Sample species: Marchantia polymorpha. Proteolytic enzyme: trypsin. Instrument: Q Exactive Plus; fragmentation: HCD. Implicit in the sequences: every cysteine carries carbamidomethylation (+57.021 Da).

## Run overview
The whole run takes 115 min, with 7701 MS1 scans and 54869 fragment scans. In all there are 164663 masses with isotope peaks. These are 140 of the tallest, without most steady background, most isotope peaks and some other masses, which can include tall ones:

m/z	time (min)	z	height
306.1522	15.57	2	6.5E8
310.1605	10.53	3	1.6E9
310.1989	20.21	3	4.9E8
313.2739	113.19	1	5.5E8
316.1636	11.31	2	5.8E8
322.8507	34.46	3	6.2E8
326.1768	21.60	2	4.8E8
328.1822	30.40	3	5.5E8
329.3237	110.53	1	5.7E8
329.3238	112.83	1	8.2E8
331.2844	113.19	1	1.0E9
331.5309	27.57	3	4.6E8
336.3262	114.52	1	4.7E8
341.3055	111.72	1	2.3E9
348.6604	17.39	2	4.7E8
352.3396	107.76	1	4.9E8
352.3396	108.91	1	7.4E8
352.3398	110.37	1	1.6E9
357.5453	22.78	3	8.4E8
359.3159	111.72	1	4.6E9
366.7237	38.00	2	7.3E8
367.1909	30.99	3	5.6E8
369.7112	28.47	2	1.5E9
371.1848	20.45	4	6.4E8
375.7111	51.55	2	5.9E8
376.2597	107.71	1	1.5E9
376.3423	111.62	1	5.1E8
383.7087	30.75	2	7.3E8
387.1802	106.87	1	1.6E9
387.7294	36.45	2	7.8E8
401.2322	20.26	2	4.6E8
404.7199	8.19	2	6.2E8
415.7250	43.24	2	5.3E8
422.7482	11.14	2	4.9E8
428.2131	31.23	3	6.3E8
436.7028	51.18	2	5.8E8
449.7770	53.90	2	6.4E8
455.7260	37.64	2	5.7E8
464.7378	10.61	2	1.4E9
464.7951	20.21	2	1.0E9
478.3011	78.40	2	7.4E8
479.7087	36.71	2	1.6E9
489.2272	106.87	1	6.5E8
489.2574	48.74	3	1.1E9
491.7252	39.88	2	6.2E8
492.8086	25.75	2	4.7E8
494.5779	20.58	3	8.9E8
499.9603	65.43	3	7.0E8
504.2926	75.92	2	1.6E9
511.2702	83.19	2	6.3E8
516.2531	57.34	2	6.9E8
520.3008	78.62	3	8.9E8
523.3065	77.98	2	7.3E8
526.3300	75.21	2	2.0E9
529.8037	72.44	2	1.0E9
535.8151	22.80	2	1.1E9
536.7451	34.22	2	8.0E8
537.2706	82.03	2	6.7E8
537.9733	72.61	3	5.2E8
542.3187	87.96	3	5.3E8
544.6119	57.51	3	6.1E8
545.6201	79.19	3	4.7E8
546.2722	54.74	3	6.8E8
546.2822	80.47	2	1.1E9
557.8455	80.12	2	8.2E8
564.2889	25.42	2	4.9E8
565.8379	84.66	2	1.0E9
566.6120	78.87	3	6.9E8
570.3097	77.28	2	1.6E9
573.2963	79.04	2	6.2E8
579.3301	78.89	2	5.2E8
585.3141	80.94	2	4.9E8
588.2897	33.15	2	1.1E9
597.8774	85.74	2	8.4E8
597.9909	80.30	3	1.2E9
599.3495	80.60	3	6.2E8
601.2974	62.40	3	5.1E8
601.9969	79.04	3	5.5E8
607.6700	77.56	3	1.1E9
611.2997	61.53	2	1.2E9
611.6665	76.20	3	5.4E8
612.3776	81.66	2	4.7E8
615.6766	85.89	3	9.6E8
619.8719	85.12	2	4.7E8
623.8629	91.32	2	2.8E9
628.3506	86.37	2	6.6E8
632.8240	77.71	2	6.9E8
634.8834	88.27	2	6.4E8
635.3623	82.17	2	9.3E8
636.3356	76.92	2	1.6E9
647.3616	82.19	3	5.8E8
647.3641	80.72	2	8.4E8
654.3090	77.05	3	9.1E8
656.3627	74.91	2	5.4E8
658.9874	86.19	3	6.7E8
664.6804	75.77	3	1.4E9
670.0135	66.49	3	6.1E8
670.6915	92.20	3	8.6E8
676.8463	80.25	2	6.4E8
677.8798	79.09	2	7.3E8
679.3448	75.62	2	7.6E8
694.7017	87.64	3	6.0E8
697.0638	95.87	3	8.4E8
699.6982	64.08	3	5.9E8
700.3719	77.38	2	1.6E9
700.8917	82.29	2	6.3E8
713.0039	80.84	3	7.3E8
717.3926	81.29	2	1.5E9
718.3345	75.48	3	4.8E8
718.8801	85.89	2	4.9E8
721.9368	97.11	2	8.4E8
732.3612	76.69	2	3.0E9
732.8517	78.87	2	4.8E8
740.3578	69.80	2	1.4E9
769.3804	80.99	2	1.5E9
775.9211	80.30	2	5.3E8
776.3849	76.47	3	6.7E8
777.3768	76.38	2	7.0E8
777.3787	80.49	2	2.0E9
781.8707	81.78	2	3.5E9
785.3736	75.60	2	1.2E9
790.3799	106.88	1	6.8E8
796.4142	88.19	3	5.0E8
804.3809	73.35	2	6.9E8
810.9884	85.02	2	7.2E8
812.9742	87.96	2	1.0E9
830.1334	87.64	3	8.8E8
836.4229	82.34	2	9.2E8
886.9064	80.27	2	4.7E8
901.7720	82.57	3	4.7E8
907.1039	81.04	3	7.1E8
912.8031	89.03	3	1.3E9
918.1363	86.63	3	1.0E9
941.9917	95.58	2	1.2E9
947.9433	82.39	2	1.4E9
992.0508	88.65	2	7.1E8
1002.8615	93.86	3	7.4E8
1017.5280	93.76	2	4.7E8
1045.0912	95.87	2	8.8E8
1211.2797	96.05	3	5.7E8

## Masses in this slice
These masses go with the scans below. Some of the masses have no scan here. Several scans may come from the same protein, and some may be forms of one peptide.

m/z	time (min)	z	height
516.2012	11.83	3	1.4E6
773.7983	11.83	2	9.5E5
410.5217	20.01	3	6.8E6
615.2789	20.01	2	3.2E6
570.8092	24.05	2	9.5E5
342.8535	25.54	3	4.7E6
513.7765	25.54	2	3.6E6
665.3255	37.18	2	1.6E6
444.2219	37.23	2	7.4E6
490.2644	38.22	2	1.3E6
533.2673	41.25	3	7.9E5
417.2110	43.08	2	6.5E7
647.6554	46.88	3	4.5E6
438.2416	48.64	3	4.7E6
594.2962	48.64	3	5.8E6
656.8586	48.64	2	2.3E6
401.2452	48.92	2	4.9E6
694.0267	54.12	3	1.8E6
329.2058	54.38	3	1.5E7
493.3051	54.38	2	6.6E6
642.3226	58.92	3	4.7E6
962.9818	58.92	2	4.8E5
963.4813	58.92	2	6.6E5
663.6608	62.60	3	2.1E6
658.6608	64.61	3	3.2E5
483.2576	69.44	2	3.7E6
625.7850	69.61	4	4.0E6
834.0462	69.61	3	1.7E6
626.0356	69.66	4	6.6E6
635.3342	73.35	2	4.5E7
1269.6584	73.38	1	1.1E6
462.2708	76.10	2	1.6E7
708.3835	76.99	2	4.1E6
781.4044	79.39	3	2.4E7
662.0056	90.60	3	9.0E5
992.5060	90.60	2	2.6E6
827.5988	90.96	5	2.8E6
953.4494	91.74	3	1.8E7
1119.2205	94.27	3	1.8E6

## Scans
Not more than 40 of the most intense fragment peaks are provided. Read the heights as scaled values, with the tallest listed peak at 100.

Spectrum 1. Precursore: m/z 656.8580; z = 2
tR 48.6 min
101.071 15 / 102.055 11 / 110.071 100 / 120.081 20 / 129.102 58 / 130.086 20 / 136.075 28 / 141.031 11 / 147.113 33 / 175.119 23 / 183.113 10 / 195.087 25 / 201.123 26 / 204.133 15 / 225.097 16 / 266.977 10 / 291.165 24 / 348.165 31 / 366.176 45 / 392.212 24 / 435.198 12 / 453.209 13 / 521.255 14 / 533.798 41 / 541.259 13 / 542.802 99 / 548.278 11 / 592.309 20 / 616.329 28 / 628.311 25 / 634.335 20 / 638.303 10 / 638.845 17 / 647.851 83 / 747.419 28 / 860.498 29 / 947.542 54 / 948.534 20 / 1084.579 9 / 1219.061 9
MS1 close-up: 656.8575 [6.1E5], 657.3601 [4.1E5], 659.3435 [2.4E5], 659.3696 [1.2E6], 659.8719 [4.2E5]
Call: EVHSLLIETSGK
Est. probability: 0.99
Other contenders: none in contention
Fragment assignments:
* 102.06 = a1
* 110.07 = imm(H)
* 129.10 = y1-H2O
* 130.09 = y1-NH3
* 147.11 = y1
* 201.12 = a2
* 204.13 = y2
* 225.10 = internal-HS
* 291.17 = y3
* 348.17 = b3-H2O
* 366.18 = b3
* 392.21 = y4
* 435.20 = b4-H2O
* 453.21 = b4
* 521.26 = y5
* 533.80 = y10-H2O 2+
* 542.80 = y10 2+
* 548.28 = b5-H2O
* 616.33 = y6-H2O
* 634.34 = y6
* 647.85 = p-H2O 2+
* 747.42 = y7
* 860.50 = y8
* 947.54 = y9

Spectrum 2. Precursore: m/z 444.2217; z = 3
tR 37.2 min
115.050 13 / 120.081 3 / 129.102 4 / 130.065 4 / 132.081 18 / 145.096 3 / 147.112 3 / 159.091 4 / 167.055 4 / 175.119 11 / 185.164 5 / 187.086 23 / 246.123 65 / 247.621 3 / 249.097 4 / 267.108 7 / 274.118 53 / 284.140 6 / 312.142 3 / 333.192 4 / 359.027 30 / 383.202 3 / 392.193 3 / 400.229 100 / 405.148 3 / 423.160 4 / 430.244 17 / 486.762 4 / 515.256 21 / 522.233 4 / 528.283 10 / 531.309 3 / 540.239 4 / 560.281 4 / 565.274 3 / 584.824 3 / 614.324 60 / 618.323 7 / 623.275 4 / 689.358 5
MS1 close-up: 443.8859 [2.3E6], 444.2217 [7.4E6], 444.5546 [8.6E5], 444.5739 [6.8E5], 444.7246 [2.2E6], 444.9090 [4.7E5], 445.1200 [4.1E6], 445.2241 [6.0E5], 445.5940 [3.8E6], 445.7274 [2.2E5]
Call: EHSSVTASTPWK isolated at M+1
Est. probability: 0.90
Other contenders: none in contention
Fragment assignments:
* 129.10 = y1-H2O
* 147.11 = y1
* 159.09 = imm(W)
* 249.10 = b2-H2O
* 267.11 = b2
* 312.14 = b6-H2O 2+
* 333.19 = y2
* 423.16 = b4-H2O
* 430.24 = y3
* 522.23 = b5-H2O
* 540.24 = b5
* 618.32 = y5
* 623.28 = b6-H2O
* 689.36 = y6

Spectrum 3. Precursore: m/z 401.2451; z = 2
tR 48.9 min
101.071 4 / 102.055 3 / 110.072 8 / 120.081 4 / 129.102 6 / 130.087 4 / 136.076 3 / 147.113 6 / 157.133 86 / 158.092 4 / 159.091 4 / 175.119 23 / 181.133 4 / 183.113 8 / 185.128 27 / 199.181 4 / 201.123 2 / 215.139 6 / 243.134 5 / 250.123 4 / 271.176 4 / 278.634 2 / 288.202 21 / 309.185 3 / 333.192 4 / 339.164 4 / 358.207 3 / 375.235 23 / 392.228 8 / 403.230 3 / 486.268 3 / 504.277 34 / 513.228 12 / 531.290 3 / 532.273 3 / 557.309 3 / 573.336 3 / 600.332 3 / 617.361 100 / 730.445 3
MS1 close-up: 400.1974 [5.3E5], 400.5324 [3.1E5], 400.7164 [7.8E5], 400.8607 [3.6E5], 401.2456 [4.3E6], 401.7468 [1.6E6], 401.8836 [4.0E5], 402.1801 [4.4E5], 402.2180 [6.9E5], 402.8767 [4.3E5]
Call: AILESIR
Est. probability: 0.98
Other contenders: none in contention
Fragment assignments:
* 102.06 = imm(E)
* 157.13 = a2
* 158.09 = y1-NH3
* 175.12 = y1
* 183.11 = internal-SI-H2O
* 185.13 = b2
* 201.12 = internal-SI
* 215.14 = internal-LE-CO
* 243.13 = internal-LE
* 271.18 = y2-NH3
* 288.20 = y2
* 309.19 = y5 2+
* 358.21 = y3-NH3
* 375.24 = y3
* 486.27 = y4-H2O
* 504.28 = y4
* 600.33 = y5-NH3
* 617.36 = y5
* 730.45 = y6

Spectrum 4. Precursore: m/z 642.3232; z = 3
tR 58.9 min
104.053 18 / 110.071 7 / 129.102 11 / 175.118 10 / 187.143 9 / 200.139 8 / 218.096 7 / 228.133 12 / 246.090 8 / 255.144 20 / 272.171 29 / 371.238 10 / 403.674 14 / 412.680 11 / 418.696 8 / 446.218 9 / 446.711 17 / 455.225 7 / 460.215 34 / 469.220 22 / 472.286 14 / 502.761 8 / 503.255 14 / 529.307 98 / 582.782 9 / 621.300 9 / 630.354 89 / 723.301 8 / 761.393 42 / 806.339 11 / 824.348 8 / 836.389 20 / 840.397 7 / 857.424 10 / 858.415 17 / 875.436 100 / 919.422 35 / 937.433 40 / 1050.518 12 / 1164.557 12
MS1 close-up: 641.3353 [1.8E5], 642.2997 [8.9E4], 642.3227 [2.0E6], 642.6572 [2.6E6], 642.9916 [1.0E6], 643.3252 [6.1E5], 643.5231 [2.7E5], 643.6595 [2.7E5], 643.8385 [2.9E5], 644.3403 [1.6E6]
Call: LPSHADTNTLNMTGTVPR
Est. probability: 0.99
Other contenders: none in contention
Fragment assignments:
* 104.05 = imm(M)
* 110.07 = imm(H)
* 175.12 = y1
* 218.10 = internal-NM-CO
* 228.13 = y4-NH3 2+
* 246.09 = internal-NM
* 255.14 = y2-NH3
* 272.17 = y2
* 371.24 = y3
* 418.70 = b8 2+
* 460.22 = b9-H2O 2+
* 469.22 = b9 2+
* 472.29 = y4
* 529.31 = y5
* 582.78 = b11 2+
* 621.30 = b6
* 630.35 = y6
* 761.39 = y7
* 836.39 = b8
* 857.42 = y8-H2O
* 858.42 = y8-NH3
* 875.44 = y8
* 919.42 = b9-H2O
* 937.43 = b9
* 1050.52 = b10
* 1164.56 = b11

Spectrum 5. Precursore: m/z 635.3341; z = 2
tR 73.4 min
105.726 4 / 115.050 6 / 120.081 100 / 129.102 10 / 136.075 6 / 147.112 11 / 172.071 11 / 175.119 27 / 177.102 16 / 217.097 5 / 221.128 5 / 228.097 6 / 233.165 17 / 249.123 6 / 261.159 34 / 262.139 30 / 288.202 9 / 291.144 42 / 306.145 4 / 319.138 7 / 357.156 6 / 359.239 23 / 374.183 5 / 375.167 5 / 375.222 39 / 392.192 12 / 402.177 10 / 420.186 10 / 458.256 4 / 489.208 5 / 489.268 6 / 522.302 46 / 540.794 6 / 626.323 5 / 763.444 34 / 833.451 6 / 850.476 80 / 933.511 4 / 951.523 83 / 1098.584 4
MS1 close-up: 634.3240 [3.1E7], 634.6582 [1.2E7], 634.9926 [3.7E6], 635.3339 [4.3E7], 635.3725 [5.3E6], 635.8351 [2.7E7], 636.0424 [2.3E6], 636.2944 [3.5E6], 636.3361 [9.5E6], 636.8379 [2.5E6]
Call: GGGFTSQIYAIR
Est. probability: 0.99
Other contenders: none in contention
Fragment assignments:
* 115.05 = b2
* 120.08 = imm(F)
* 136.08 = imm(Y)
* 172.07 = b3
* 175.12 = y1
* 221.13 = internal-FT-CO
* 249.12 = internal-FT
* 288.20 = y2
* 291.14 = a4
* 306.15 = internal-GFT
* 319.14 = b4
* 359.24 = y3
* 392.19 = a5
* 402.18 = b5-H2O
* 420.19 = b5
* 489.21 = b6-H2O
* 522.30 = y4
* 540.79 = y9-H2O 2+
* 626.32 = p-H2O 2+
* 763.44 = y6
* 833.45 = y7-NH3
* 850.48 = y7
* 933.51 = y8-H2O
* 951.52 = y8
* 1098.58 = y9

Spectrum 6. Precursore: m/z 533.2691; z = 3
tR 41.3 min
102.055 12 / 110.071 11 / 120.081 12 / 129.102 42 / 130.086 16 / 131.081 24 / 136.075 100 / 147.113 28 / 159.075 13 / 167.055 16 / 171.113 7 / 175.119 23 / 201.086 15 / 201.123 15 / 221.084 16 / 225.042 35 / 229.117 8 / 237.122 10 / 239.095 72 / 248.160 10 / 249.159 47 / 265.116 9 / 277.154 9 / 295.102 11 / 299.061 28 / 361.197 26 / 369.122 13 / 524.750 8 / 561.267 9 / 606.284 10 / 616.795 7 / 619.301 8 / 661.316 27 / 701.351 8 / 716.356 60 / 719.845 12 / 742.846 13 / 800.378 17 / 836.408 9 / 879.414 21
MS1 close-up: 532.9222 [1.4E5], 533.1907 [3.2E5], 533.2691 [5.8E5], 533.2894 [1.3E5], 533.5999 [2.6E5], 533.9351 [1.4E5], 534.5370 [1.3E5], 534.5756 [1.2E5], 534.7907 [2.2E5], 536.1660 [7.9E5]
Call: LYAENKYPSEEVR
Est. probability: 0.85
Other contenders: none in contention
Fragment assignments:
* 102.06 = imm(E)
* 136.08 = imm(Y)
* 175.12 = y1
* 249.16 = a2
* 277.15 = b2
* 524.75 = b9-H2O 2+
* 616.80 = y10-H2O 2+
* 619.30 = y5
* 661.32 = y11 2+
* 701.35 = b6-H2O
* 716.36 = y6
* 742.85 = y12 2+
* 879.41 = y7

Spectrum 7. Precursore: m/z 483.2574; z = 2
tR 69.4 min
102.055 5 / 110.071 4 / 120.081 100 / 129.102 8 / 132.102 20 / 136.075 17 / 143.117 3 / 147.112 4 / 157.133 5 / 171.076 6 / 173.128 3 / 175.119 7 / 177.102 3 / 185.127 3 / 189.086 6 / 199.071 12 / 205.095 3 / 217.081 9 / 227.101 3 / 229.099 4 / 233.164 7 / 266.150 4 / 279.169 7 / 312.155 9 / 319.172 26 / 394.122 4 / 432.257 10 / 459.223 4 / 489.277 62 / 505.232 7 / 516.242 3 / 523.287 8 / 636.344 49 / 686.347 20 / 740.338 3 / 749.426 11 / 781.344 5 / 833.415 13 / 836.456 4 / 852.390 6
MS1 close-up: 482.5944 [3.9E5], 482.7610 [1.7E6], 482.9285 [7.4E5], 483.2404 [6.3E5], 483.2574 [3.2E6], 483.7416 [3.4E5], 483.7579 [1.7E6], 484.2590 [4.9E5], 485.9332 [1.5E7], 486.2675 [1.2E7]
Call: ESLFGIGSR
Est. probability: 0.99
Other contenders: none in contention
Fragment assignments:
* 102.06 = a1
* 120.08 = imm(F)
* 175.12 = y1
* 177.10 = internal-FG-CO
* 189.09 = a2
* 199.07 = b2-H2O
* 205.10 = internal-FG
* 217.08 = b2
* 312.16 = b3-H2O
* 319.17 = y3
* 432.26 = y4
* 459.22 = b4-H2O
* 489.28 = y5
* 516.24 = b5-H2O
* 636.34 = y6
* 686.35 = b7-H2O
* 749.43 = y7
* 836.46 = y8

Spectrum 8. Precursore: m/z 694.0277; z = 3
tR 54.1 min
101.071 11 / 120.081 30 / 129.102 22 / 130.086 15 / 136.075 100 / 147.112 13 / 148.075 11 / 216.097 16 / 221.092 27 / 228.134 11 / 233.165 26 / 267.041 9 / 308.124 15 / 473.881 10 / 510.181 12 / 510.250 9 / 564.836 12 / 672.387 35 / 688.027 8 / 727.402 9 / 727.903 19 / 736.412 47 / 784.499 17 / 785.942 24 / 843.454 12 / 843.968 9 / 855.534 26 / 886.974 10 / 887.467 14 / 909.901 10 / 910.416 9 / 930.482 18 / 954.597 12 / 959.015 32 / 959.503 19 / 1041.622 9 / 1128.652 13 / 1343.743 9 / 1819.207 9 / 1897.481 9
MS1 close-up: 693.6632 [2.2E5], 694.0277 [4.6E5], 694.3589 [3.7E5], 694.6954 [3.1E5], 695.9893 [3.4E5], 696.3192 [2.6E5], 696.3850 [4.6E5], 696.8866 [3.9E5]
Call: YGSSDVQSQSSVASARPLIK
Est. probability: 0.99
Other contenders: none in contention
Fragment assignments:
* 101.07 = imm(Q)
* 129.10 = y1-H2O
* 130.09 = y1-NH3
* 136.08 = imm(Y)
* 147.11 = y1
* 216.10 = internal-QS
* 221.09 = b2
* 228.13 = internal-VQ
* 308.12 = b3
* 510.18 = b5
* 564.84 = y11 2+
* 672.39 = y13 2+
* 688.03 = p-H2O 3+
* 727.40 = y14-H2O 2+
* 727.90 = y14-NH3 2+
* 736.41 = y14 2+
* 784.50 = y7
* 785.94 = y15 2+
* 843.45 = y16 2+
* 855.53 = y8
* 886.97 = y17 2+
* 930.48 = y18 2+
* 954.60 = y9
* 959.02 = y19 2+
* 1041.62 = y10
* 1128.65 = y11
* 1343.74 = y13

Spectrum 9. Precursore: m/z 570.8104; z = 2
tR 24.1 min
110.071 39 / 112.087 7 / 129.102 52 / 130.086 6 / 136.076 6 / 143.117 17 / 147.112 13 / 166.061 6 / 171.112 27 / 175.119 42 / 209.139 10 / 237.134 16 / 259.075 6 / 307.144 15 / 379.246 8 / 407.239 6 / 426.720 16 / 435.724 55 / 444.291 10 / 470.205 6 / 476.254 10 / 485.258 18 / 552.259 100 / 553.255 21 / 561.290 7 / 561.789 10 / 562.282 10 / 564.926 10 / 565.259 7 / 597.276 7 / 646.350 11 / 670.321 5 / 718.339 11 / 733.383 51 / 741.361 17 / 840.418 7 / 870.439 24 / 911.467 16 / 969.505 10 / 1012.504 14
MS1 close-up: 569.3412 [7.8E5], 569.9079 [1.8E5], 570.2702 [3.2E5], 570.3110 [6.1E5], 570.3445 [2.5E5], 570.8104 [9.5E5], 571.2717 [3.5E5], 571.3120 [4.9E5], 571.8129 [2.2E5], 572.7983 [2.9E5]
Call: KTAVAVTYCK
Est. probability: 0.99
Other contenders: none in contention
Fragment assignments:
* 129.10 = y1-H2O
* 130.09 = y1-NH3
* 136.08 = imm(Y)
* 147.11 = y1
* 307.14 = y2
* 470.21 = y3
* 553.26 = y4-H2O
* 670.32 = y5
* 741.36 = y6
* 840.42 = y7
* 911.47 = y8
* 1012.50 = y9

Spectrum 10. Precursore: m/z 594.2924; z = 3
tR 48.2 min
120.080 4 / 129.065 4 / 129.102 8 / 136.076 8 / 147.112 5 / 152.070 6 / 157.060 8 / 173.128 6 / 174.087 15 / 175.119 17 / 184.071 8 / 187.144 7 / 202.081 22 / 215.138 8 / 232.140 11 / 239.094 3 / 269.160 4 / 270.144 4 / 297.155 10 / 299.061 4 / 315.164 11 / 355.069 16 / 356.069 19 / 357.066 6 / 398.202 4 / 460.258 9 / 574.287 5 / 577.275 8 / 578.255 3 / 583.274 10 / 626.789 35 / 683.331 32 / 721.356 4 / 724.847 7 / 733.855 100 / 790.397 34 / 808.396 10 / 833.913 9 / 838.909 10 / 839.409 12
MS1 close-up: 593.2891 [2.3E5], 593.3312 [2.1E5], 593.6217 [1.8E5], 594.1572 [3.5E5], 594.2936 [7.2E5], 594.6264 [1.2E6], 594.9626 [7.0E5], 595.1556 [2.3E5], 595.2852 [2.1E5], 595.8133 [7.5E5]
Call: NSITLSTVSSESDRER
Est. probability: 0.99
Other contenders: none in contention
Fragment assignments:
* 174.09 = a2
* 175.12 = y1
* 184.07 = b2-H2O
* 187.14 = internal-IT-CO
* 202.08 = b2
* 215.14 = internal-IT
* 297.16 = b3-H2O
* 315.16 = b3
* 398.20 = b4-H2O
* 460.26 = y3
* 583.27 = y10 2+
* 626.79 = y11 2+
* 683.33 = y12 2+
* 724.85 = y13-H2O 2+
* 733.86 = y13 2+
* 790.40 = y14 2+
* 833.91 = y15 2+

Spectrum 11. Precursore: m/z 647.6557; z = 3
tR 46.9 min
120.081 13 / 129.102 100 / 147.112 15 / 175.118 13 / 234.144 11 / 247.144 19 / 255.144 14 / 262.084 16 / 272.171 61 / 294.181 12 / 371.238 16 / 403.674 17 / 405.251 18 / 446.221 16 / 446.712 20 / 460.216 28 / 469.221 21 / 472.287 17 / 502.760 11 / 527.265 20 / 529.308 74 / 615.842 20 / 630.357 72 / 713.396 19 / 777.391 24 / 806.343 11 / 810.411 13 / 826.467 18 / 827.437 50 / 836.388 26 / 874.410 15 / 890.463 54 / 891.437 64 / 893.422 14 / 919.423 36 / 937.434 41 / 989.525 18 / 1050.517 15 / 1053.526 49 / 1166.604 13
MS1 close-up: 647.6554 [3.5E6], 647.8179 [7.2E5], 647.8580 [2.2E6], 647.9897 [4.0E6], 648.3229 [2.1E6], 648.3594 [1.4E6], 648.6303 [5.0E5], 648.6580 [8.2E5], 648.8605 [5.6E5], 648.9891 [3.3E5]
Against scan 4, this peptide measures about 16.00 Da heavier. The peaks in common include scan 4's b9 2+, b10, y1, y2, y3, y4, y5 and y6. Moved by the same mass: scan 4's y7 to 777.39, y8 to 891.44.
Call: LPSHADTNTLNM(ox)TGTVPR
Est. probability: 0.99
Other contenders: none in contention
Fragment assignments:
* 175.12 = y1
* 255.14 = y2-NH3
* 262.08 = internal-NM(ox)
* 272.17 = y2
* 371.24 = y3
* 446.22 = y8 2+
* 460.22 = b9-H2O 2+
* 469.22 = b9 2+
* 472.29 = y4
* 502.76 = y9 2+
* 529.31 = y5
* 630.36 = y6
* 713.40 = y7-CH4SO
* 777.39 = y7
* 827.44 = y8-CH4SO
* 836.39 = b8
* 874.41 = y8-NH3
* 891.44 = y8
* 919.42 = b9-H2O
* 937.43 = b9
* 1050.52 = b10
Likely interfering peptide: KIYPAM(ox)VELSK [z=2] - y1 147.11, y2 234.14, b3 405.25, y8 890.46, y9 1053.53, y10 1166.60

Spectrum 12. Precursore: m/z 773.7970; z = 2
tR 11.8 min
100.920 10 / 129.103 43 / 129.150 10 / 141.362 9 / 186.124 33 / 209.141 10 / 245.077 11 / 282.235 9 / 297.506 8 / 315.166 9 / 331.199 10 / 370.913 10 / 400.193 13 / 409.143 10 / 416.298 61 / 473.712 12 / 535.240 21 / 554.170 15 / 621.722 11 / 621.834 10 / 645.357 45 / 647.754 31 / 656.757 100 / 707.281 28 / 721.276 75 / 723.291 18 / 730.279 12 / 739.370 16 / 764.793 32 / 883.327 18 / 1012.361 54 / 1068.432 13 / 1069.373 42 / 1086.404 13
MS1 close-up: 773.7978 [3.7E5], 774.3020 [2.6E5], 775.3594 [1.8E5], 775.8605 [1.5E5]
Call: GRGECYCEGKDES
Est. probability: 0.99
Other contenders: none in contention
Fragment assignments:
* 186.12 = internal-GK
* 245.08 = internal-DE
* 315.17 = internal-EGK
* 400.19 = b4
* 535.24 = y5
* 647.75 = b11-H2O 2+
* 656.76 = b11 2+
* 721.28 = b12 2+
* 723.29 = b6
* 764.79 = p-H2O 2+
* 883.33 = b7
* 1012.36 = b8
* 1069.37 = b9

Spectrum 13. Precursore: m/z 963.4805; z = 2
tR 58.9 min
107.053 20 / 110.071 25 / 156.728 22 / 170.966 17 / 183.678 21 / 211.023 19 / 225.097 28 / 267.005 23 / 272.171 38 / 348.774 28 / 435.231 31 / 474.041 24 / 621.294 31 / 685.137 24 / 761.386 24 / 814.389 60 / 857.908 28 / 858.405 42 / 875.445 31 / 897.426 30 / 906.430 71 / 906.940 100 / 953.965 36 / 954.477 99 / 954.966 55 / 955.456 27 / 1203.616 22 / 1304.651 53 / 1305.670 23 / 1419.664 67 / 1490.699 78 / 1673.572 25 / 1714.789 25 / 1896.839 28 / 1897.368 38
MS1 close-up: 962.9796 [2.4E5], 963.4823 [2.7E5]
Call: LPSHADTNTLNMTGTVPR isolated at M+1
Est. probability: 0.99
Other contenders: none in contention
Fragment assignments:
* 110.07 = imm(H)
* 225.10 = internal-SH
* 272.17 = y2
* 435.23 = b4
* 621.29 = b6
* 761.39 = y7
* 814.39 = y15 2+
* 857.91 = y16 2+
* 858.41 = y8-NH3
* 875.45 = y8
* 897.43 = y17-H2O 2+
* 906.43 = y17 2+
* 906.94 = y17 2+ M+1
* 953.97 = p-H2O 2+
* 954.48 = p-NH3 2+
* 1203.62 = y11
* 1304.65 = y12
* 1419.66 = y13
* 1490.70 = y14
* 1714.79 = y16

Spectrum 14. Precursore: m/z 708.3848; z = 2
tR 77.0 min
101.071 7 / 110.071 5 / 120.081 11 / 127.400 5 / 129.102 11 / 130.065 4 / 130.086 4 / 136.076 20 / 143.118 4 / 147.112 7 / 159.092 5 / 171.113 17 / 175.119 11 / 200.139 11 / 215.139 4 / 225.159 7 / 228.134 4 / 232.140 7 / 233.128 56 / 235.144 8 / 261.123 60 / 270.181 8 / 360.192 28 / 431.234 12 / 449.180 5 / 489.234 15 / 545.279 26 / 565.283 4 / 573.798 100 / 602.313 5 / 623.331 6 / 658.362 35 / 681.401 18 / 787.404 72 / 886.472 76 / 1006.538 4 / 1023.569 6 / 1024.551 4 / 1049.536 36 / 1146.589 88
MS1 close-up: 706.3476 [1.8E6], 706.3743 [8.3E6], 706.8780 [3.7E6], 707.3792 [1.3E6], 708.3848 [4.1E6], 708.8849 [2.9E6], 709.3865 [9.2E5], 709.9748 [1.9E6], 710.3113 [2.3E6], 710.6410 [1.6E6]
Call: LGVPYVELNAQGR
Est. probability: 0.99
Other contenders: none in contention
Fragment assignments:
* 101.07 = imm(Q)
* 136.08 = imm(Y)
* 143.12 = a2
* 171.11 = b2
* 175.12 = y1
* 200.14 = internal-LN-CO
* 228.13 = internal-LN
* 232.14 = y2
* 233.13 = internal-PY-CO
* 261.12 = internal-PY
* 270.18 = b3
* 360.19 = internal-VPY
* 431.23 = y4
* 489.23 = internal-PYVE
* 545.28 = y5
* 565.28 = y10-NH3 2+
* 573.80 = y10 2+
* 602.31 = internal-PYVEL
* 623.33 = y11 2+
* 658.36 = y6
* 787.40 = y7
* 886.47 = y8
* 1049.54 = y9
* 1146.59 = y10

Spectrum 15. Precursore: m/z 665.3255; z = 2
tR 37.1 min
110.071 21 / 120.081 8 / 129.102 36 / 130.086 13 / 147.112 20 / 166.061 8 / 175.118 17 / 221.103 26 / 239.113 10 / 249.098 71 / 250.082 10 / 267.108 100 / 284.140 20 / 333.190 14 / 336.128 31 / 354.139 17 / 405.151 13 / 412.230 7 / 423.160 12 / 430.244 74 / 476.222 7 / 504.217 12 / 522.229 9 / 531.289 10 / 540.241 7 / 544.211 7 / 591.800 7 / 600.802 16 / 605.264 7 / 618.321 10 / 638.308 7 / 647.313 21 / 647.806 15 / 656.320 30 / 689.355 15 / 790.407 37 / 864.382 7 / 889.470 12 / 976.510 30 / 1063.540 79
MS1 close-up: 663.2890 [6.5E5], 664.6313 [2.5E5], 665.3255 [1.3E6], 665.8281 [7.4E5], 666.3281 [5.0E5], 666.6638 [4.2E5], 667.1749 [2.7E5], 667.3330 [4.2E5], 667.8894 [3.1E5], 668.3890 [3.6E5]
Call: EHSSVTASTPWK
Est. probability: 0.99
Other contenders: none in contention
Fragment assignments:
* 110.07 = imm(H)
* 129.10 = y1-H2O
* 130.09 = y1-NH3
* 147.11 = y1
* 239.11 = a2
* 249.10 = b2-H2O
* 267.11 = b2
* 284.14 = internal-PW
* 333.19 = y2
* 336.13 = b3-H2O
* 354.14 = b3
* 412.23 = y3-H2O
* 423.16 = b4-H2O
* 430.24 = y3
* 522.23 = b5-H2O
* 531.29 = y4
* 540.24 = b5
* 591.80 = y11-H2O 2+
* 600.80 = y11 2+
* 618.32 = y5
* 656.32 = p-H2O 2+
* 689.36 = y6
* 790.41 = y7
* 889.47 = y8
* 976.51 = y9
* 1063.54 = y10

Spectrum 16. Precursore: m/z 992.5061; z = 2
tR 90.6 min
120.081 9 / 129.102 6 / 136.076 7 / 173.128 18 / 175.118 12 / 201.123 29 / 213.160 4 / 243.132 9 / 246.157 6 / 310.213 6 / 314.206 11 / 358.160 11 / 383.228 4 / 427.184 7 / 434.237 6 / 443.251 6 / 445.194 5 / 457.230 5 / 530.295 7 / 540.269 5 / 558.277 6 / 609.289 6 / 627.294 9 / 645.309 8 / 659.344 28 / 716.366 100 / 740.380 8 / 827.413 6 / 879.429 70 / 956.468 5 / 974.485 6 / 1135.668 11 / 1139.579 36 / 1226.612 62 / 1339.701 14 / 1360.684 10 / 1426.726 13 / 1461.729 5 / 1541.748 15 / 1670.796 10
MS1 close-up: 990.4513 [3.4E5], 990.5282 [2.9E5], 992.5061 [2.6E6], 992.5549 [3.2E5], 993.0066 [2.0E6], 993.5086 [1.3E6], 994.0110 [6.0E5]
Call: TVLEDSLSFLYGPQSTAR
Est. probability: 0.99
Other contenders: none in contention
Fragment assignments:
* 120.08 = imm(F)
* 136.08 = imm(Y)
* 173.13 = a2
* 175.12 = y1
* 201.12 = b2
* 213.16 = internal-VL
* 243.13 = internal-LE
* 246.16 = y2
* 314.21 = b3
* 358.16 = internal-LED
* 434.24 = y4
* 443.25 = b4
* 445.19 = internal-LEDS
* 457.23 = internal-VLED
* 540.27 = b5-H2O
* 558.28 = b5
* 627.29 = b6-H2O
* 645.31 = b6
* 659.34 = y6
* 716.37 = y7
* 740.38 = b7-H2O
* 827.41 = b8-H2O
* 879.43 = y8
* 974.49 = b9-H2O
* 1139.58 = y10
* 1226.61 = y11
* 1339.70 = y12
* 1426.73 = y13
* 1541.75 = y14
* 1670.80 = y15

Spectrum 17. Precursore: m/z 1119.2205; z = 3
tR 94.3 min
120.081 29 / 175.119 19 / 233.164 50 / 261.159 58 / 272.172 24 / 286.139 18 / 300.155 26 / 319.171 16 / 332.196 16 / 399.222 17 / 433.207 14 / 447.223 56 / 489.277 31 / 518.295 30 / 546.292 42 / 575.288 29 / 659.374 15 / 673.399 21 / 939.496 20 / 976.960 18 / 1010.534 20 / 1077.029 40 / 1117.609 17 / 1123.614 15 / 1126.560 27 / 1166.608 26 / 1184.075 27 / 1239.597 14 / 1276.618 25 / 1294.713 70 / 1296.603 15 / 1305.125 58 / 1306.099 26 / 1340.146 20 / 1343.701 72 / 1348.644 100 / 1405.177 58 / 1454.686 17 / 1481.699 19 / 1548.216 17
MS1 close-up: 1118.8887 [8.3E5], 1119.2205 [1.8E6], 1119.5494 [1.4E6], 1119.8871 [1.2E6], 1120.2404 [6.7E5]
Call: FLADVLSGGQDVSIENLDNEDLAHEALGLGSR isolated at M+1
Est. probability: 0.99
Other contenders: none in contention
Fragment assignments:
* 120.08 = imm(F)
* 175.12 = y1
* 233.16 = a2
* 261.16 = b2
* 286.14 = internal-ADV
* 300.16 = internal-LAD
* 319.17 = y3
* 332.20 = b3
* 399.22 = internal-LADV
* 447.22 = b4
* 489.28 = y5
* 518.30 = a5
* 546.29 = b5
* 659.37 = b6
* 673.40 = y7
* 939.50 = y9
* 976.96 = y18 2+
* 1010.53 = y10
* 1077.03 = y20 2+
* 1123.61 = y11
* 1126.56 = y21 2+
* 1184.08 = y22 2+
* 1239.60 = y23-NH3 2+
* 1276.62 = y24 2+
* 1296.60 = y25-NH3 2+
* 1305.13 = y25 2+
* 1348.64 = y26 2+
* 1405.18 = y27 2+

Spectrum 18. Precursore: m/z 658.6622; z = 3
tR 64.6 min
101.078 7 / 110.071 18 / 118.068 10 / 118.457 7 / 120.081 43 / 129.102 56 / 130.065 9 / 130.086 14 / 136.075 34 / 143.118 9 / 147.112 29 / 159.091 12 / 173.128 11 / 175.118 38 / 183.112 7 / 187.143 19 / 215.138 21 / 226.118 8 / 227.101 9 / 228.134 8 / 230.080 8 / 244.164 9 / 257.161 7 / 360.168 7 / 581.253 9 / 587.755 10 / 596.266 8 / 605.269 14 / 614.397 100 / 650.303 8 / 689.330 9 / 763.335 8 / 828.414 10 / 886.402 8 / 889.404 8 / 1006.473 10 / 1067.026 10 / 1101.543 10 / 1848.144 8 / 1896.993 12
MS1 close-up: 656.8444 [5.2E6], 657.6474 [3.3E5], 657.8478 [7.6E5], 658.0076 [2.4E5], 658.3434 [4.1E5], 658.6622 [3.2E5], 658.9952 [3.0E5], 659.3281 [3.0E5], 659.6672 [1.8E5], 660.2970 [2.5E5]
Call: none found

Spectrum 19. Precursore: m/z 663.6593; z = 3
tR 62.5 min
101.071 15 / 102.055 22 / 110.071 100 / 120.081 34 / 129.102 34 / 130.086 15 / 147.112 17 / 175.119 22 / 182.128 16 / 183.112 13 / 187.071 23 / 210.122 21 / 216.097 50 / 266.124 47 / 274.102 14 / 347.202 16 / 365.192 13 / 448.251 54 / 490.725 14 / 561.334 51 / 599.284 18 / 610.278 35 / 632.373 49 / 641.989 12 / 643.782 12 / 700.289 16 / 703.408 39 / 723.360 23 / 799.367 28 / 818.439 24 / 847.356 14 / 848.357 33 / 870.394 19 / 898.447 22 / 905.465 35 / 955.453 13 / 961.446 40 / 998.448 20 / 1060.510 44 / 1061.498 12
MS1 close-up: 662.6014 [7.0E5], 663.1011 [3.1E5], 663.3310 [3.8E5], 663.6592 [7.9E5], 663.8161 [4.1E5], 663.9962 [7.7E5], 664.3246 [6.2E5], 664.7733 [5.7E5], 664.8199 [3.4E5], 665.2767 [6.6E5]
Call: IQHGFTDVGESDAALTATR
Est. probability: 0.99
Other contenders: none in contention
Fragment assignments:
* 101.07 = imm(Q)
* 102.06 = imm(E)
* 110.07 = imm(H)
* 120.08 = imm(F)
* 175.12 = y1
* 187.07 = internal-GE
* 266.12 = internal-QH
* 274.10 = internal-GES
* 347.20 = y3
* 448.25 = y4
* 561.33 = y5
* 632.37 = y6
* 643.78 = b12 2+
* 703.41 = y7
* 799.37 = b7
* 818.44 = y8
* 898.45 = b8
* 905.47 = y9
* 955.45 = b9
Likely interfering peptide: TNIQM(ox)IGAFCR [z=2] - b2 216.10, y5 610.28, y6 723.36, y7 870.39, y8 998.45

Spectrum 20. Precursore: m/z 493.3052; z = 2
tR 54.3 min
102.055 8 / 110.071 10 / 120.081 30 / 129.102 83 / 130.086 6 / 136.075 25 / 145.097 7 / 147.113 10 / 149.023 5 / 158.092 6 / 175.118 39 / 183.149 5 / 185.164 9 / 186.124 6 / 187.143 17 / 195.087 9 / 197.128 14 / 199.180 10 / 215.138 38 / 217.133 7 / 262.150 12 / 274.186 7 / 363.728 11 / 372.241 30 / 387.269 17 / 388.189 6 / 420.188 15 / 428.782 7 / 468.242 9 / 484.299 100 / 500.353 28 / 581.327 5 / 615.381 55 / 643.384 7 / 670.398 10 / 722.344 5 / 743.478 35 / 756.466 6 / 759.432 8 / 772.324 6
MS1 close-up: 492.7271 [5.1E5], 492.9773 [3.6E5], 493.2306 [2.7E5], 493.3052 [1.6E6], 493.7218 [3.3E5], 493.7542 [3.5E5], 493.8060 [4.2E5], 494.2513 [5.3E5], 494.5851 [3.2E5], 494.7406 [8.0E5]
Call: EIKDLLVR
Est. probability: 0.99
Other contenders: none in contention
Fragment assignments:
* 102.06 = a1
* 158.09 = y1-NH3
* 175.12 = y1
* 215.14 = a2
* 274.19 = y2
* 363.73 = y6-NH3 2+
* 372.24 = y6 2+
* 387.27 = y3
* 428.78 = y7 2+
* 468.24 = b4-H2O
* 484.30 = p-H2O 2+
* 500.35 = y4
* 581.33 = b5-H2O
* 615.38 = y5
* 743.48 = y6

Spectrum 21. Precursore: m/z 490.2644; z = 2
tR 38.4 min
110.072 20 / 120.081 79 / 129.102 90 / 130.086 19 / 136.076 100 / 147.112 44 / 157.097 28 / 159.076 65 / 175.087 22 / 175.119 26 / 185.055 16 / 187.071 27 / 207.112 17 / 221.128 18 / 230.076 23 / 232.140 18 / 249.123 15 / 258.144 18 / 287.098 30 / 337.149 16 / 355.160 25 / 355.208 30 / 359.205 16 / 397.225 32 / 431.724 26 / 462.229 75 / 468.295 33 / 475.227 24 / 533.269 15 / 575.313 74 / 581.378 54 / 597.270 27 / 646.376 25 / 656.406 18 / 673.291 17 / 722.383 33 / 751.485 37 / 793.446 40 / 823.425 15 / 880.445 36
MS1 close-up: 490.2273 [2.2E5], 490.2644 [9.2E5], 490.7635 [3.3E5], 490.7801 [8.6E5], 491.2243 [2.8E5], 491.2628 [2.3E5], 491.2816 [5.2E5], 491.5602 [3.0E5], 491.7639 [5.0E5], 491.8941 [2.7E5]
Call: VGTFLGSNGK
Est. probability: 0.99
Other contenders: none in contention
Fragment assignments:
* 120.08 = imm(F)
* 129.10 = a2
* 130.09 = y1-NH3
* 147.11 = y1
* 157.10 = b2
* 258.14 = b3
* 431.72 = y9-H2O 2+
* 462.23 = y5
* 575.31 = b6
* 722.38 = y7
* 823.43 = y8
* 880.45 = y9

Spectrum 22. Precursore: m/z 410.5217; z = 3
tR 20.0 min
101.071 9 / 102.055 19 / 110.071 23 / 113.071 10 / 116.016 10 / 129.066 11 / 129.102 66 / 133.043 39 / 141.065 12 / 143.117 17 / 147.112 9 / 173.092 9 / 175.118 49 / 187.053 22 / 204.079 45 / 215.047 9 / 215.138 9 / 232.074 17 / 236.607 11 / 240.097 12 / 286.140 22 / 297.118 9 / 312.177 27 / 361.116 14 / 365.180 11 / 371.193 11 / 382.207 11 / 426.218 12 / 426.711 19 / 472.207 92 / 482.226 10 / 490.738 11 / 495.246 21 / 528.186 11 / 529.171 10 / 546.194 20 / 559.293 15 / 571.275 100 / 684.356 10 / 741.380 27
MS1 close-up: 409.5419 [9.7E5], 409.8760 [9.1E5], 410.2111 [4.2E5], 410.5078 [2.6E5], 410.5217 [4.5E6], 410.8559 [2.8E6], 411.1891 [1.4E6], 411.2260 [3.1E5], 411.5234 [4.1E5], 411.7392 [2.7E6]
Call: CAEQGIVCHR
Est. probability: 0.99
Other contenders: none in contention
Fragment assignments:
* 101.07 = imm(Q)
* 102.06 = imm(E)
* 110.07 = imm(H)
* 133.04 = a1
* 175.12 = y1
* 204.08 = a2
* 232.07 = b2
* 236.61 = y3 2+
* 286.14 = y4 2+
* 312.18 = y2
* 361.12 = b3
* 371.19 = y6 2+
* 426.71 = y7-NH3 2+
* 472.21 = y3
* 490.74 = y8-H2O 2+
* 528.19 = b5-H2O
* 529.17 = b5-NH3
* 546.19 = b5
* 571.28 = y4
* 684.36 = y5
* 741.38 = y6

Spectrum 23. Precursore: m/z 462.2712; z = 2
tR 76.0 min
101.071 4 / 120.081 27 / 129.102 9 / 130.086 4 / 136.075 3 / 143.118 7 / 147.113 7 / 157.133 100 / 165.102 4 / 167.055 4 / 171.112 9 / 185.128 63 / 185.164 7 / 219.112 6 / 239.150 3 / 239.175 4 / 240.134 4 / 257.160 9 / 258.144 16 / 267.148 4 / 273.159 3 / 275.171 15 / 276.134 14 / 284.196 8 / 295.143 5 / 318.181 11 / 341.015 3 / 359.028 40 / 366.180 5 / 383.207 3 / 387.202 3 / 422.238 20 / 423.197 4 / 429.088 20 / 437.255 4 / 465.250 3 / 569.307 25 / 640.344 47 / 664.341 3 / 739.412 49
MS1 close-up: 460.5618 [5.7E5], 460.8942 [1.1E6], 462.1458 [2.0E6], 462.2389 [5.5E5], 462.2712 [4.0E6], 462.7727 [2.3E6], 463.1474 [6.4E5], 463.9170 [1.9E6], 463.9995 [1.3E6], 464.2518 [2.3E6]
Call: ALVAFFQK
Est. probability: 0.99
Other contenders: none in contention
Fragment assignments:
* 101.07 = imm(Q)
* 120.08 = imm(F)
* 129.10 = y1-H2O
* 130.09 = y1-NH3
* 143.12 = internal-VA-CO
* 147.11 = y1
* 157.13 = a2
* 171.11 = internal-VA
* 185.13 = b2
* 219.11 = internal-AF
* 257.16 = y2-H2O
* 258.14 = y2-NH3
* 267.15 = internal-FF-CO
* 275.17 = y2
* 276.13 = internal-FQ
* 284.20 = b3
* 295.14 = internal-FF
* 318.18 = internal-VAF
* 366.18 = internal-AFF
* 422.24 = y3
* 465.25 = internal-VAFF
* 569.31 = y4
* 640.34 = y5
* 739.41 = y6

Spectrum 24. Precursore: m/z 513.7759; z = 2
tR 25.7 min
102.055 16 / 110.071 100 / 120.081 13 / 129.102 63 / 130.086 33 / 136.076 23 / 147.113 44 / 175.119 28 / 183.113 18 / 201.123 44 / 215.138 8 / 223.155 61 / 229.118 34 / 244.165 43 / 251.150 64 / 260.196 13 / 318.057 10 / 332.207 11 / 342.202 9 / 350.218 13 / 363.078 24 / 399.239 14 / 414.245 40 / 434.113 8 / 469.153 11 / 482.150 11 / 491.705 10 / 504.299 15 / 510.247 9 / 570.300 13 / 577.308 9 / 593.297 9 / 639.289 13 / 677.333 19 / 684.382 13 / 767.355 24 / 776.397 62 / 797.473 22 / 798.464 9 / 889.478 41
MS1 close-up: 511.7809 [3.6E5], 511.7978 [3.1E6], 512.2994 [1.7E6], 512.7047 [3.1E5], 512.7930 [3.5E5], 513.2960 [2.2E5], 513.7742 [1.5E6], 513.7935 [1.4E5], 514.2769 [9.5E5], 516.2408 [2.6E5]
Call: HLVCEQLK
Est. probability: 0.99
Other contenders: none in contention
Fragment assignments:
* 102.06 = imm(E)
* 110.07 = imm(H)
* 129.10 = y1-H2O
* 130.09 = y1-NH3
* 147.11 = y1
* 223.16 = a2
* 251.15 = b2
* 260.20 = y2
* 332.21 = b3-H2O
* 350.22 = b3
* 510.25 = b4
* 639.29 = b5
* 677.33 = y5
* 767.36 = b6
* 776.40 = y6
* 889.48 = y7

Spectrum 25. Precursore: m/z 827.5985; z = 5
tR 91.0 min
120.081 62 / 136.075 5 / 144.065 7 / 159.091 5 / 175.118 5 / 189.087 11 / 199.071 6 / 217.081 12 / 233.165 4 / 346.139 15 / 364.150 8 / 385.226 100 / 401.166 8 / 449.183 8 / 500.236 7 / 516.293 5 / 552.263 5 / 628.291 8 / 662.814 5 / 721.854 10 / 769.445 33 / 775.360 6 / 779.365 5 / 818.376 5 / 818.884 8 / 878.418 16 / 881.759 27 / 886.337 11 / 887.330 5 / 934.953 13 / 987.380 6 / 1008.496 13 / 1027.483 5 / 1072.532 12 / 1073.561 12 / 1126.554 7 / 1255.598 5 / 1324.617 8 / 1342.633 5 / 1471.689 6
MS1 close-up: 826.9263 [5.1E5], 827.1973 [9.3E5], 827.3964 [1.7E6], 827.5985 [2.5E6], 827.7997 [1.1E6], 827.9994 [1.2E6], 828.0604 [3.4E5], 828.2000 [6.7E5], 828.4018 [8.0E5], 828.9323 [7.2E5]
Call: DTFIDANHLVESFPSSEVQFLTPDGEEDKDPRPPFR isolated at M+2
Est. probability: 0.90
Other contenders: none in contention
Fragment assignments:
* 120.08 = imm(F)
* 175.12 = y1
* 189.09 = a2
* 199.07 = b2-H2O
* 217.08 = b2
* 346.14 = b3-H2O
* 364.15 = b3
* 385.23 = y6 2+
* 401.17 = internal-PSSE
* 500.24 = internal-PSSEV
* 516.29 = y4
* 552.26 = y14 3+
* 628.29 = internal-PSSEVQ
* 662.81 = b12-H2O 2+
* 721.85 = y12 2+
* 769.45 = y6
* 779.37 = y13 2+
* 818.88 = y14-H2O 2+
* 878.42 = y15 2+
* 881.76 = y23 3+
* 934.95 = y16 2+
* 1008.50 = y17 2+
* 1027.48 = b9
* 1072.53 = y18 2+
* 1126.55 = b10
* 1255.60 = b11
* 1324.62 = b12-H2O
* 1342.63 = b12
* 1471.69 = b13-H2O

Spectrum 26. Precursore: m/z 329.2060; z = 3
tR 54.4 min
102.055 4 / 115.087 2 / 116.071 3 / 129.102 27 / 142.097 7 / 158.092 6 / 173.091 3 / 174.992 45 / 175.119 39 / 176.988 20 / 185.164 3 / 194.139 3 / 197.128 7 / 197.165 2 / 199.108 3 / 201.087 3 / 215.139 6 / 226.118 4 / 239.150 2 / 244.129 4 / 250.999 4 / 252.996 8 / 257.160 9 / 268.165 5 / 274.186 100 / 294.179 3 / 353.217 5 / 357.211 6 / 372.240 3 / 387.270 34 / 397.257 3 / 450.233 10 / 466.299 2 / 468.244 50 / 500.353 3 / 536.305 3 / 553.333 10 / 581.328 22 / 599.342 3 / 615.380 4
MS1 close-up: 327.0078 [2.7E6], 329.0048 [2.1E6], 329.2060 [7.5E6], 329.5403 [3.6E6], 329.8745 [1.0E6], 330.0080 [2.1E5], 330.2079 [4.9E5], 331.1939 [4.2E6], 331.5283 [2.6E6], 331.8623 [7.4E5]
The same neutral mass as scan 20, at another charge and at about the same time. Shared peaks include that scan's y1, y2, y3, y4, y5 and y6 2+.
Call: EIKDLLVR
Est. probability: 0.99
Other contenders: none in contention
Fragment assignments:
* 102.06 = a1
* 158.09 = y1-NH3
* 175.12 = y1
* 194.14 = y3 2+
* 215.14 = a2
* 244.13 = internal-KD
* 257.16 = y2-NH3
* 274.19 = y2
* 353.22 = b3-H2O
* 357.21 = internal-IKD
* 372.24 = y6 2+
* 387.27 = y3
* 468.24 = b4-H2O
* 500.35 = y4
* 581.33 = b5-H2O
* 599.34 = b5
* 615.38 = y5

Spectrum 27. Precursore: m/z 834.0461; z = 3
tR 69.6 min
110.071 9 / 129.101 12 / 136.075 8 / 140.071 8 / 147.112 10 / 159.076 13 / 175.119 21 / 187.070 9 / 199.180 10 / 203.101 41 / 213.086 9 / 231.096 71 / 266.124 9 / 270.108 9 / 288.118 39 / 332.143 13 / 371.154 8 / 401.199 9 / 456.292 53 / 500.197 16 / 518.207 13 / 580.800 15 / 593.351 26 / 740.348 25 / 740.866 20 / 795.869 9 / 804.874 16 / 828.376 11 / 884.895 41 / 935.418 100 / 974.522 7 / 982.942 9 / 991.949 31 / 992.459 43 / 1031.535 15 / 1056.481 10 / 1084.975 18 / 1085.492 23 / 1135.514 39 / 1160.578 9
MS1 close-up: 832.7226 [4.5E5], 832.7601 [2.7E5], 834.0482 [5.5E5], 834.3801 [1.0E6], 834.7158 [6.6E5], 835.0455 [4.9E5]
Call: TETGEITCEGFDEGPHFHPIAR
Est. probability: 0.99
Other contenders: none in contention
Fragment assignments:
* 110.07 = imm(H)
* 159.08 = internal-TG
* 175.12 = y1
* 187.07 = internal-GE
* 203.10 = a2
* 213.09 = b2-H2O
* 231.10 = b2
* 270.11 = internal-ETG-H2O
* 288.12 = internal-ETG
* 332.14 = b3
* 371.15 = b4-H2O
* 401.20 = internal-TGEI
* 456.29 = y4
* 500.20 = b5-H2O
* 518.21 = b5
* 580.80 = y10 2+
* 593.35 = y5
* 740.35 = y13 2+
* 795.87 = y14-H2O 2+
* 804.87 = y14 2+
* 828.38 = p-NH3 3+
* 884.90 = y15 2+
* 935.42 = y16 2+
* 974.52 = y8
* 982.94 = y17-H2O 2+
* 991.95 = y17 2+
* 992.46 = y17 2+ M+1
* 1031.54 = y9
* 1056.48 = y18 2+
* 1084.98 = y19 2+
* 1135.51 = y20 2+
* 1160.58 = y10

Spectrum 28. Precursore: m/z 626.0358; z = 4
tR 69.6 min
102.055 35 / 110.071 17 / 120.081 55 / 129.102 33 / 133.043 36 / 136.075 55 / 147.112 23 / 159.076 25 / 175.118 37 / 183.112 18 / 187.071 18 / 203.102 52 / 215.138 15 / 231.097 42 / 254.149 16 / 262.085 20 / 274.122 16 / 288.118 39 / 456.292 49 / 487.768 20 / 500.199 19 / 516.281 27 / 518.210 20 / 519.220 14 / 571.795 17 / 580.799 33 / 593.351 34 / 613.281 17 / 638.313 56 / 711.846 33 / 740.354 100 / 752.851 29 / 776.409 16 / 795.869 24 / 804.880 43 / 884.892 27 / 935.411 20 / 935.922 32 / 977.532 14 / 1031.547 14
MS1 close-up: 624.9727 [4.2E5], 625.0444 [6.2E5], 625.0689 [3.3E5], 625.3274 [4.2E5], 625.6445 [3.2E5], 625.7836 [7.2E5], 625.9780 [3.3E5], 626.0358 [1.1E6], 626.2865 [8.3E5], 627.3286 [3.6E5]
Call: TETGEITCEGFDEGPHFHPIAR isolated at M+1
Est. probability: 0.99
Other contenders: none in contention
Fragment assignments:
* 102.06 = imm(E)
* 110.07 = imm(H)
* 120.08 = imm(F)
* 133.04 = imm(C(cam))
* 159.08 = internal-TG
* 175.12 = y1
* 187.07 = internal-GE
* 203.10 = a2
* 215.14 = internal-IT
* 231.10 = b2
* 262.09 = internal-TC
* 288.12 = internal-ETG
* 456.29 = y4
* 487.77 = y8 2+
* 500.20 = b5-H2O
* 516.28 = y9 2+
* 518.21 = b5
* 571.80 = y10-H2O 2+
* 580.80 = y10 2+
* 593.35 = y5
* 613.28 = b6-H2O
* 638.31 = y11 2+
* 711.85 = y12 2+
* 740.35 = y13 2+
* 795.87 = y14-H2O 2+
* 804.88 = y14 2+
* 884.89 = y15 2+
* 935.41 = y16 2+
* 1031.55 = y9

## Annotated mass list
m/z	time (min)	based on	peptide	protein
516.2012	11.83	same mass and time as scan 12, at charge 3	GRGECYCEGKDES	Uncharacterized protein (A0A176WHE8)
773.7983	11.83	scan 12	GRGECYCEGKDES	Uncharacterized protein (A0A176WHE8)
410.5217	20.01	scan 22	CAEQGIVCHR	Uncharacterized protein (A0A176WHE8)
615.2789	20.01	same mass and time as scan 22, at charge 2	CAEQGIVCHR	Uncharacterized protein (A0A176WHE8)
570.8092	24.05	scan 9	KTAVAVTYCK	40S ribosomal protein S16 (A0AAF6AMN6)
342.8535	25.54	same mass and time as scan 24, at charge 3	HLVCEQLK	Intron-binding protein aquarius (A0A176WNA2)
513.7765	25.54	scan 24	HLVCEQLK	Intron-binding protein aquarius (A0A176WNA2)
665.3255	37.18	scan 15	EHSSVTASTPWK	Conserved oligomeric Golgi complex subunit 1 (A0AAF6AYM8)
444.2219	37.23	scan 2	EHSSVTASTPWK isolated at M+1	Conserved oligomeric Golgi complex subunit 1 (A0AAF6AYM8)
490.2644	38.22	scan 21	VGTFLGSNGK	Conserved oligomeric Golgi complex subunit 1 (A0AAF6AYM8)
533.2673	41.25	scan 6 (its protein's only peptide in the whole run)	LYAENKYPSEEVR	Homeobox domain-containing protein (A0A176WKA2) (rests on one peptide)
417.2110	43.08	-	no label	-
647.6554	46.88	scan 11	LPSHADTNTLNM(ox)TGTVPR	Conserved oligomeric Golgi complex subunit 1 (A0AAF6AYM8)
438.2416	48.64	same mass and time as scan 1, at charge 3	EVHSLLIETSGK	Conserved oligomeric Golgi complex subunit 1 (A0AAF6AYM8)
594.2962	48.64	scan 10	NSITLSTVSSESDRER	Conserved oligomeric Golgi complex subunit 1 (A0AAF6AYM8)
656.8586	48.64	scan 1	EVHSLLIETSGK	Conserved oligomeric Golgi complex subunit 1 (A0AAF6AYM8)
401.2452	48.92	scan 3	AILESIR	Intron-binding protein aquarius (A0A176WNA2)
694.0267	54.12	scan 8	YGSSDVQSQSSVASARPLIK	Conserved oligomeric Golgi complex subunit 1 (A0AAF6AYM8)
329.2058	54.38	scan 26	EIKDLLVR	40S ribosomal protein S16 (A0AAF6AMN6)
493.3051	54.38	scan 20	EIKDLLVR	40S ribosomal protein S16 (A0AAF6AMN6)
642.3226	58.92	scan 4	LPSHADTNTLNMTGTVPR	Conserved oligomeric Golgi complex subunit 1 (A0AAF6AYM8)
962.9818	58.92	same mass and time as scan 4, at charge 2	LPSHADTNTLNMTGTVPR	Conserved oligomeric Golgi complex subunit 1 (A0AAF6AYM8)
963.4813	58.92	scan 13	LPSHADTNTLNMTGTVPR isolated at M+1	Conserved oligomeric Golgi complex subunit 1 (A0AAF6AYM8)
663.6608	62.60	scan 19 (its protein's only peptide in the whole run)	IQHGFTDVGESDAALTATR	Uncharacterized protein (A0AAF6BJQ5) (rests on one peptide)
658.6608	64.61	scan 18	no label	-
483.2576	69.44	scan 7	ESLFGIGSR	Conserved oligomeric Golgi complex subunit 1 (A0AAF6AYM8)
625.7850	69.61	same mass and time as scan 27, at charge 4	TETGEITCEGFDEGPHFHPIAR	Uncharacterized protein (A0A176WHE8)
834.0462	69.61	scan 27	TETGEITCEGFDEGPHFHPIAR	Uncharacterized protein (A0A176WHE8)
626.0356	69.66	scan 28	TETGEITCEGFDEGPHFHPIAR isolated at M+1	Uncharacterized protein (A0A176WHE8)
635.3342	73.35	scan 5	GGGFTSQIYAIR	40S ribosomal protein S16 (A0AAF6AMN6)
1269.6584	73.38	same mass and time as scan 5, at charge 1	GGGFTSQIYAIR	40S ribosomal protein S16 (A0AAF6AMN6)
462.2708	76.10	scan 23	ALVAFFQK	a variant or close relative of 40S ribosomal protein S16 (A0AAF6AMN6)
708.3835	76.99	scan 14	LGVPYVELNAQGR	Intron-binding protein aquarius (A0A176WNA2)
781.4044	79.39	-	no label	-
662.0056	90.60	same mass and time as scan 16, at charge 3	TVLEDSLSFLYGPQSTAR	Conserved oligomeric Golgi complex subunit 1 (A0AAF6AYM8)
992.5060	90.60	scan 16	TVLEDSLSFLYGPQSTAR	Conserved oligomeric Golgi complex subunit 1 (A0AAF6AYM8)
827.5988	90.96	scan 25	DTFIDANHLVESFPSSEVQFLTPDGEEDKDPRPPFR isolated at M+2	Intron-binding protein aquarius (A0A176WNA2)
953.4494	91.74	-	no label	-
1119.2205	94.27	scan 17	FLADVLSGGQDVSIENLDNEDLAHEALGLGSR isolated at M+1	Conserved oligomeric Golgi complex subunit 1 (A0AAF6AYM8)

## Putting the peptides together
- Scans 1, 2, 4, 7, 8, 10, 11, 13, 15, 16, 17 and 21: 9 peptides of Conserved oligomeric Golgi complex subunit 1 (Mp_3g08300, A0AAF6AYM8). These scans cover residues 93-108, 112-120, 152-163, 500-511, 565-582, 635-644, 882-913, 987-1004 and 1051-1070 of its 1130 residues.
- Scans 3, 14, 24 and 25: 4 peptides of Intron-binding protein aquarius (AXG93_1952s1110, A0A176WNA2). These scans cover residues 497-504, 791-797, 839-874 and 1262-1274 of its 1709 residues.
- Scans 5, 9, 20, 23 and 26: 4 peptides of 40S ribosomal protein S16 (Mp_1g07720, A0AAF6AMN6) or of its close relatives.
- Scans 12, 22, 27 and 28: 3 peptides of Uncharacterized protein (AXG93_2278s1120, A0A176WHE8). These scans cover residues 172-203 and 245-257 of its 257 residues.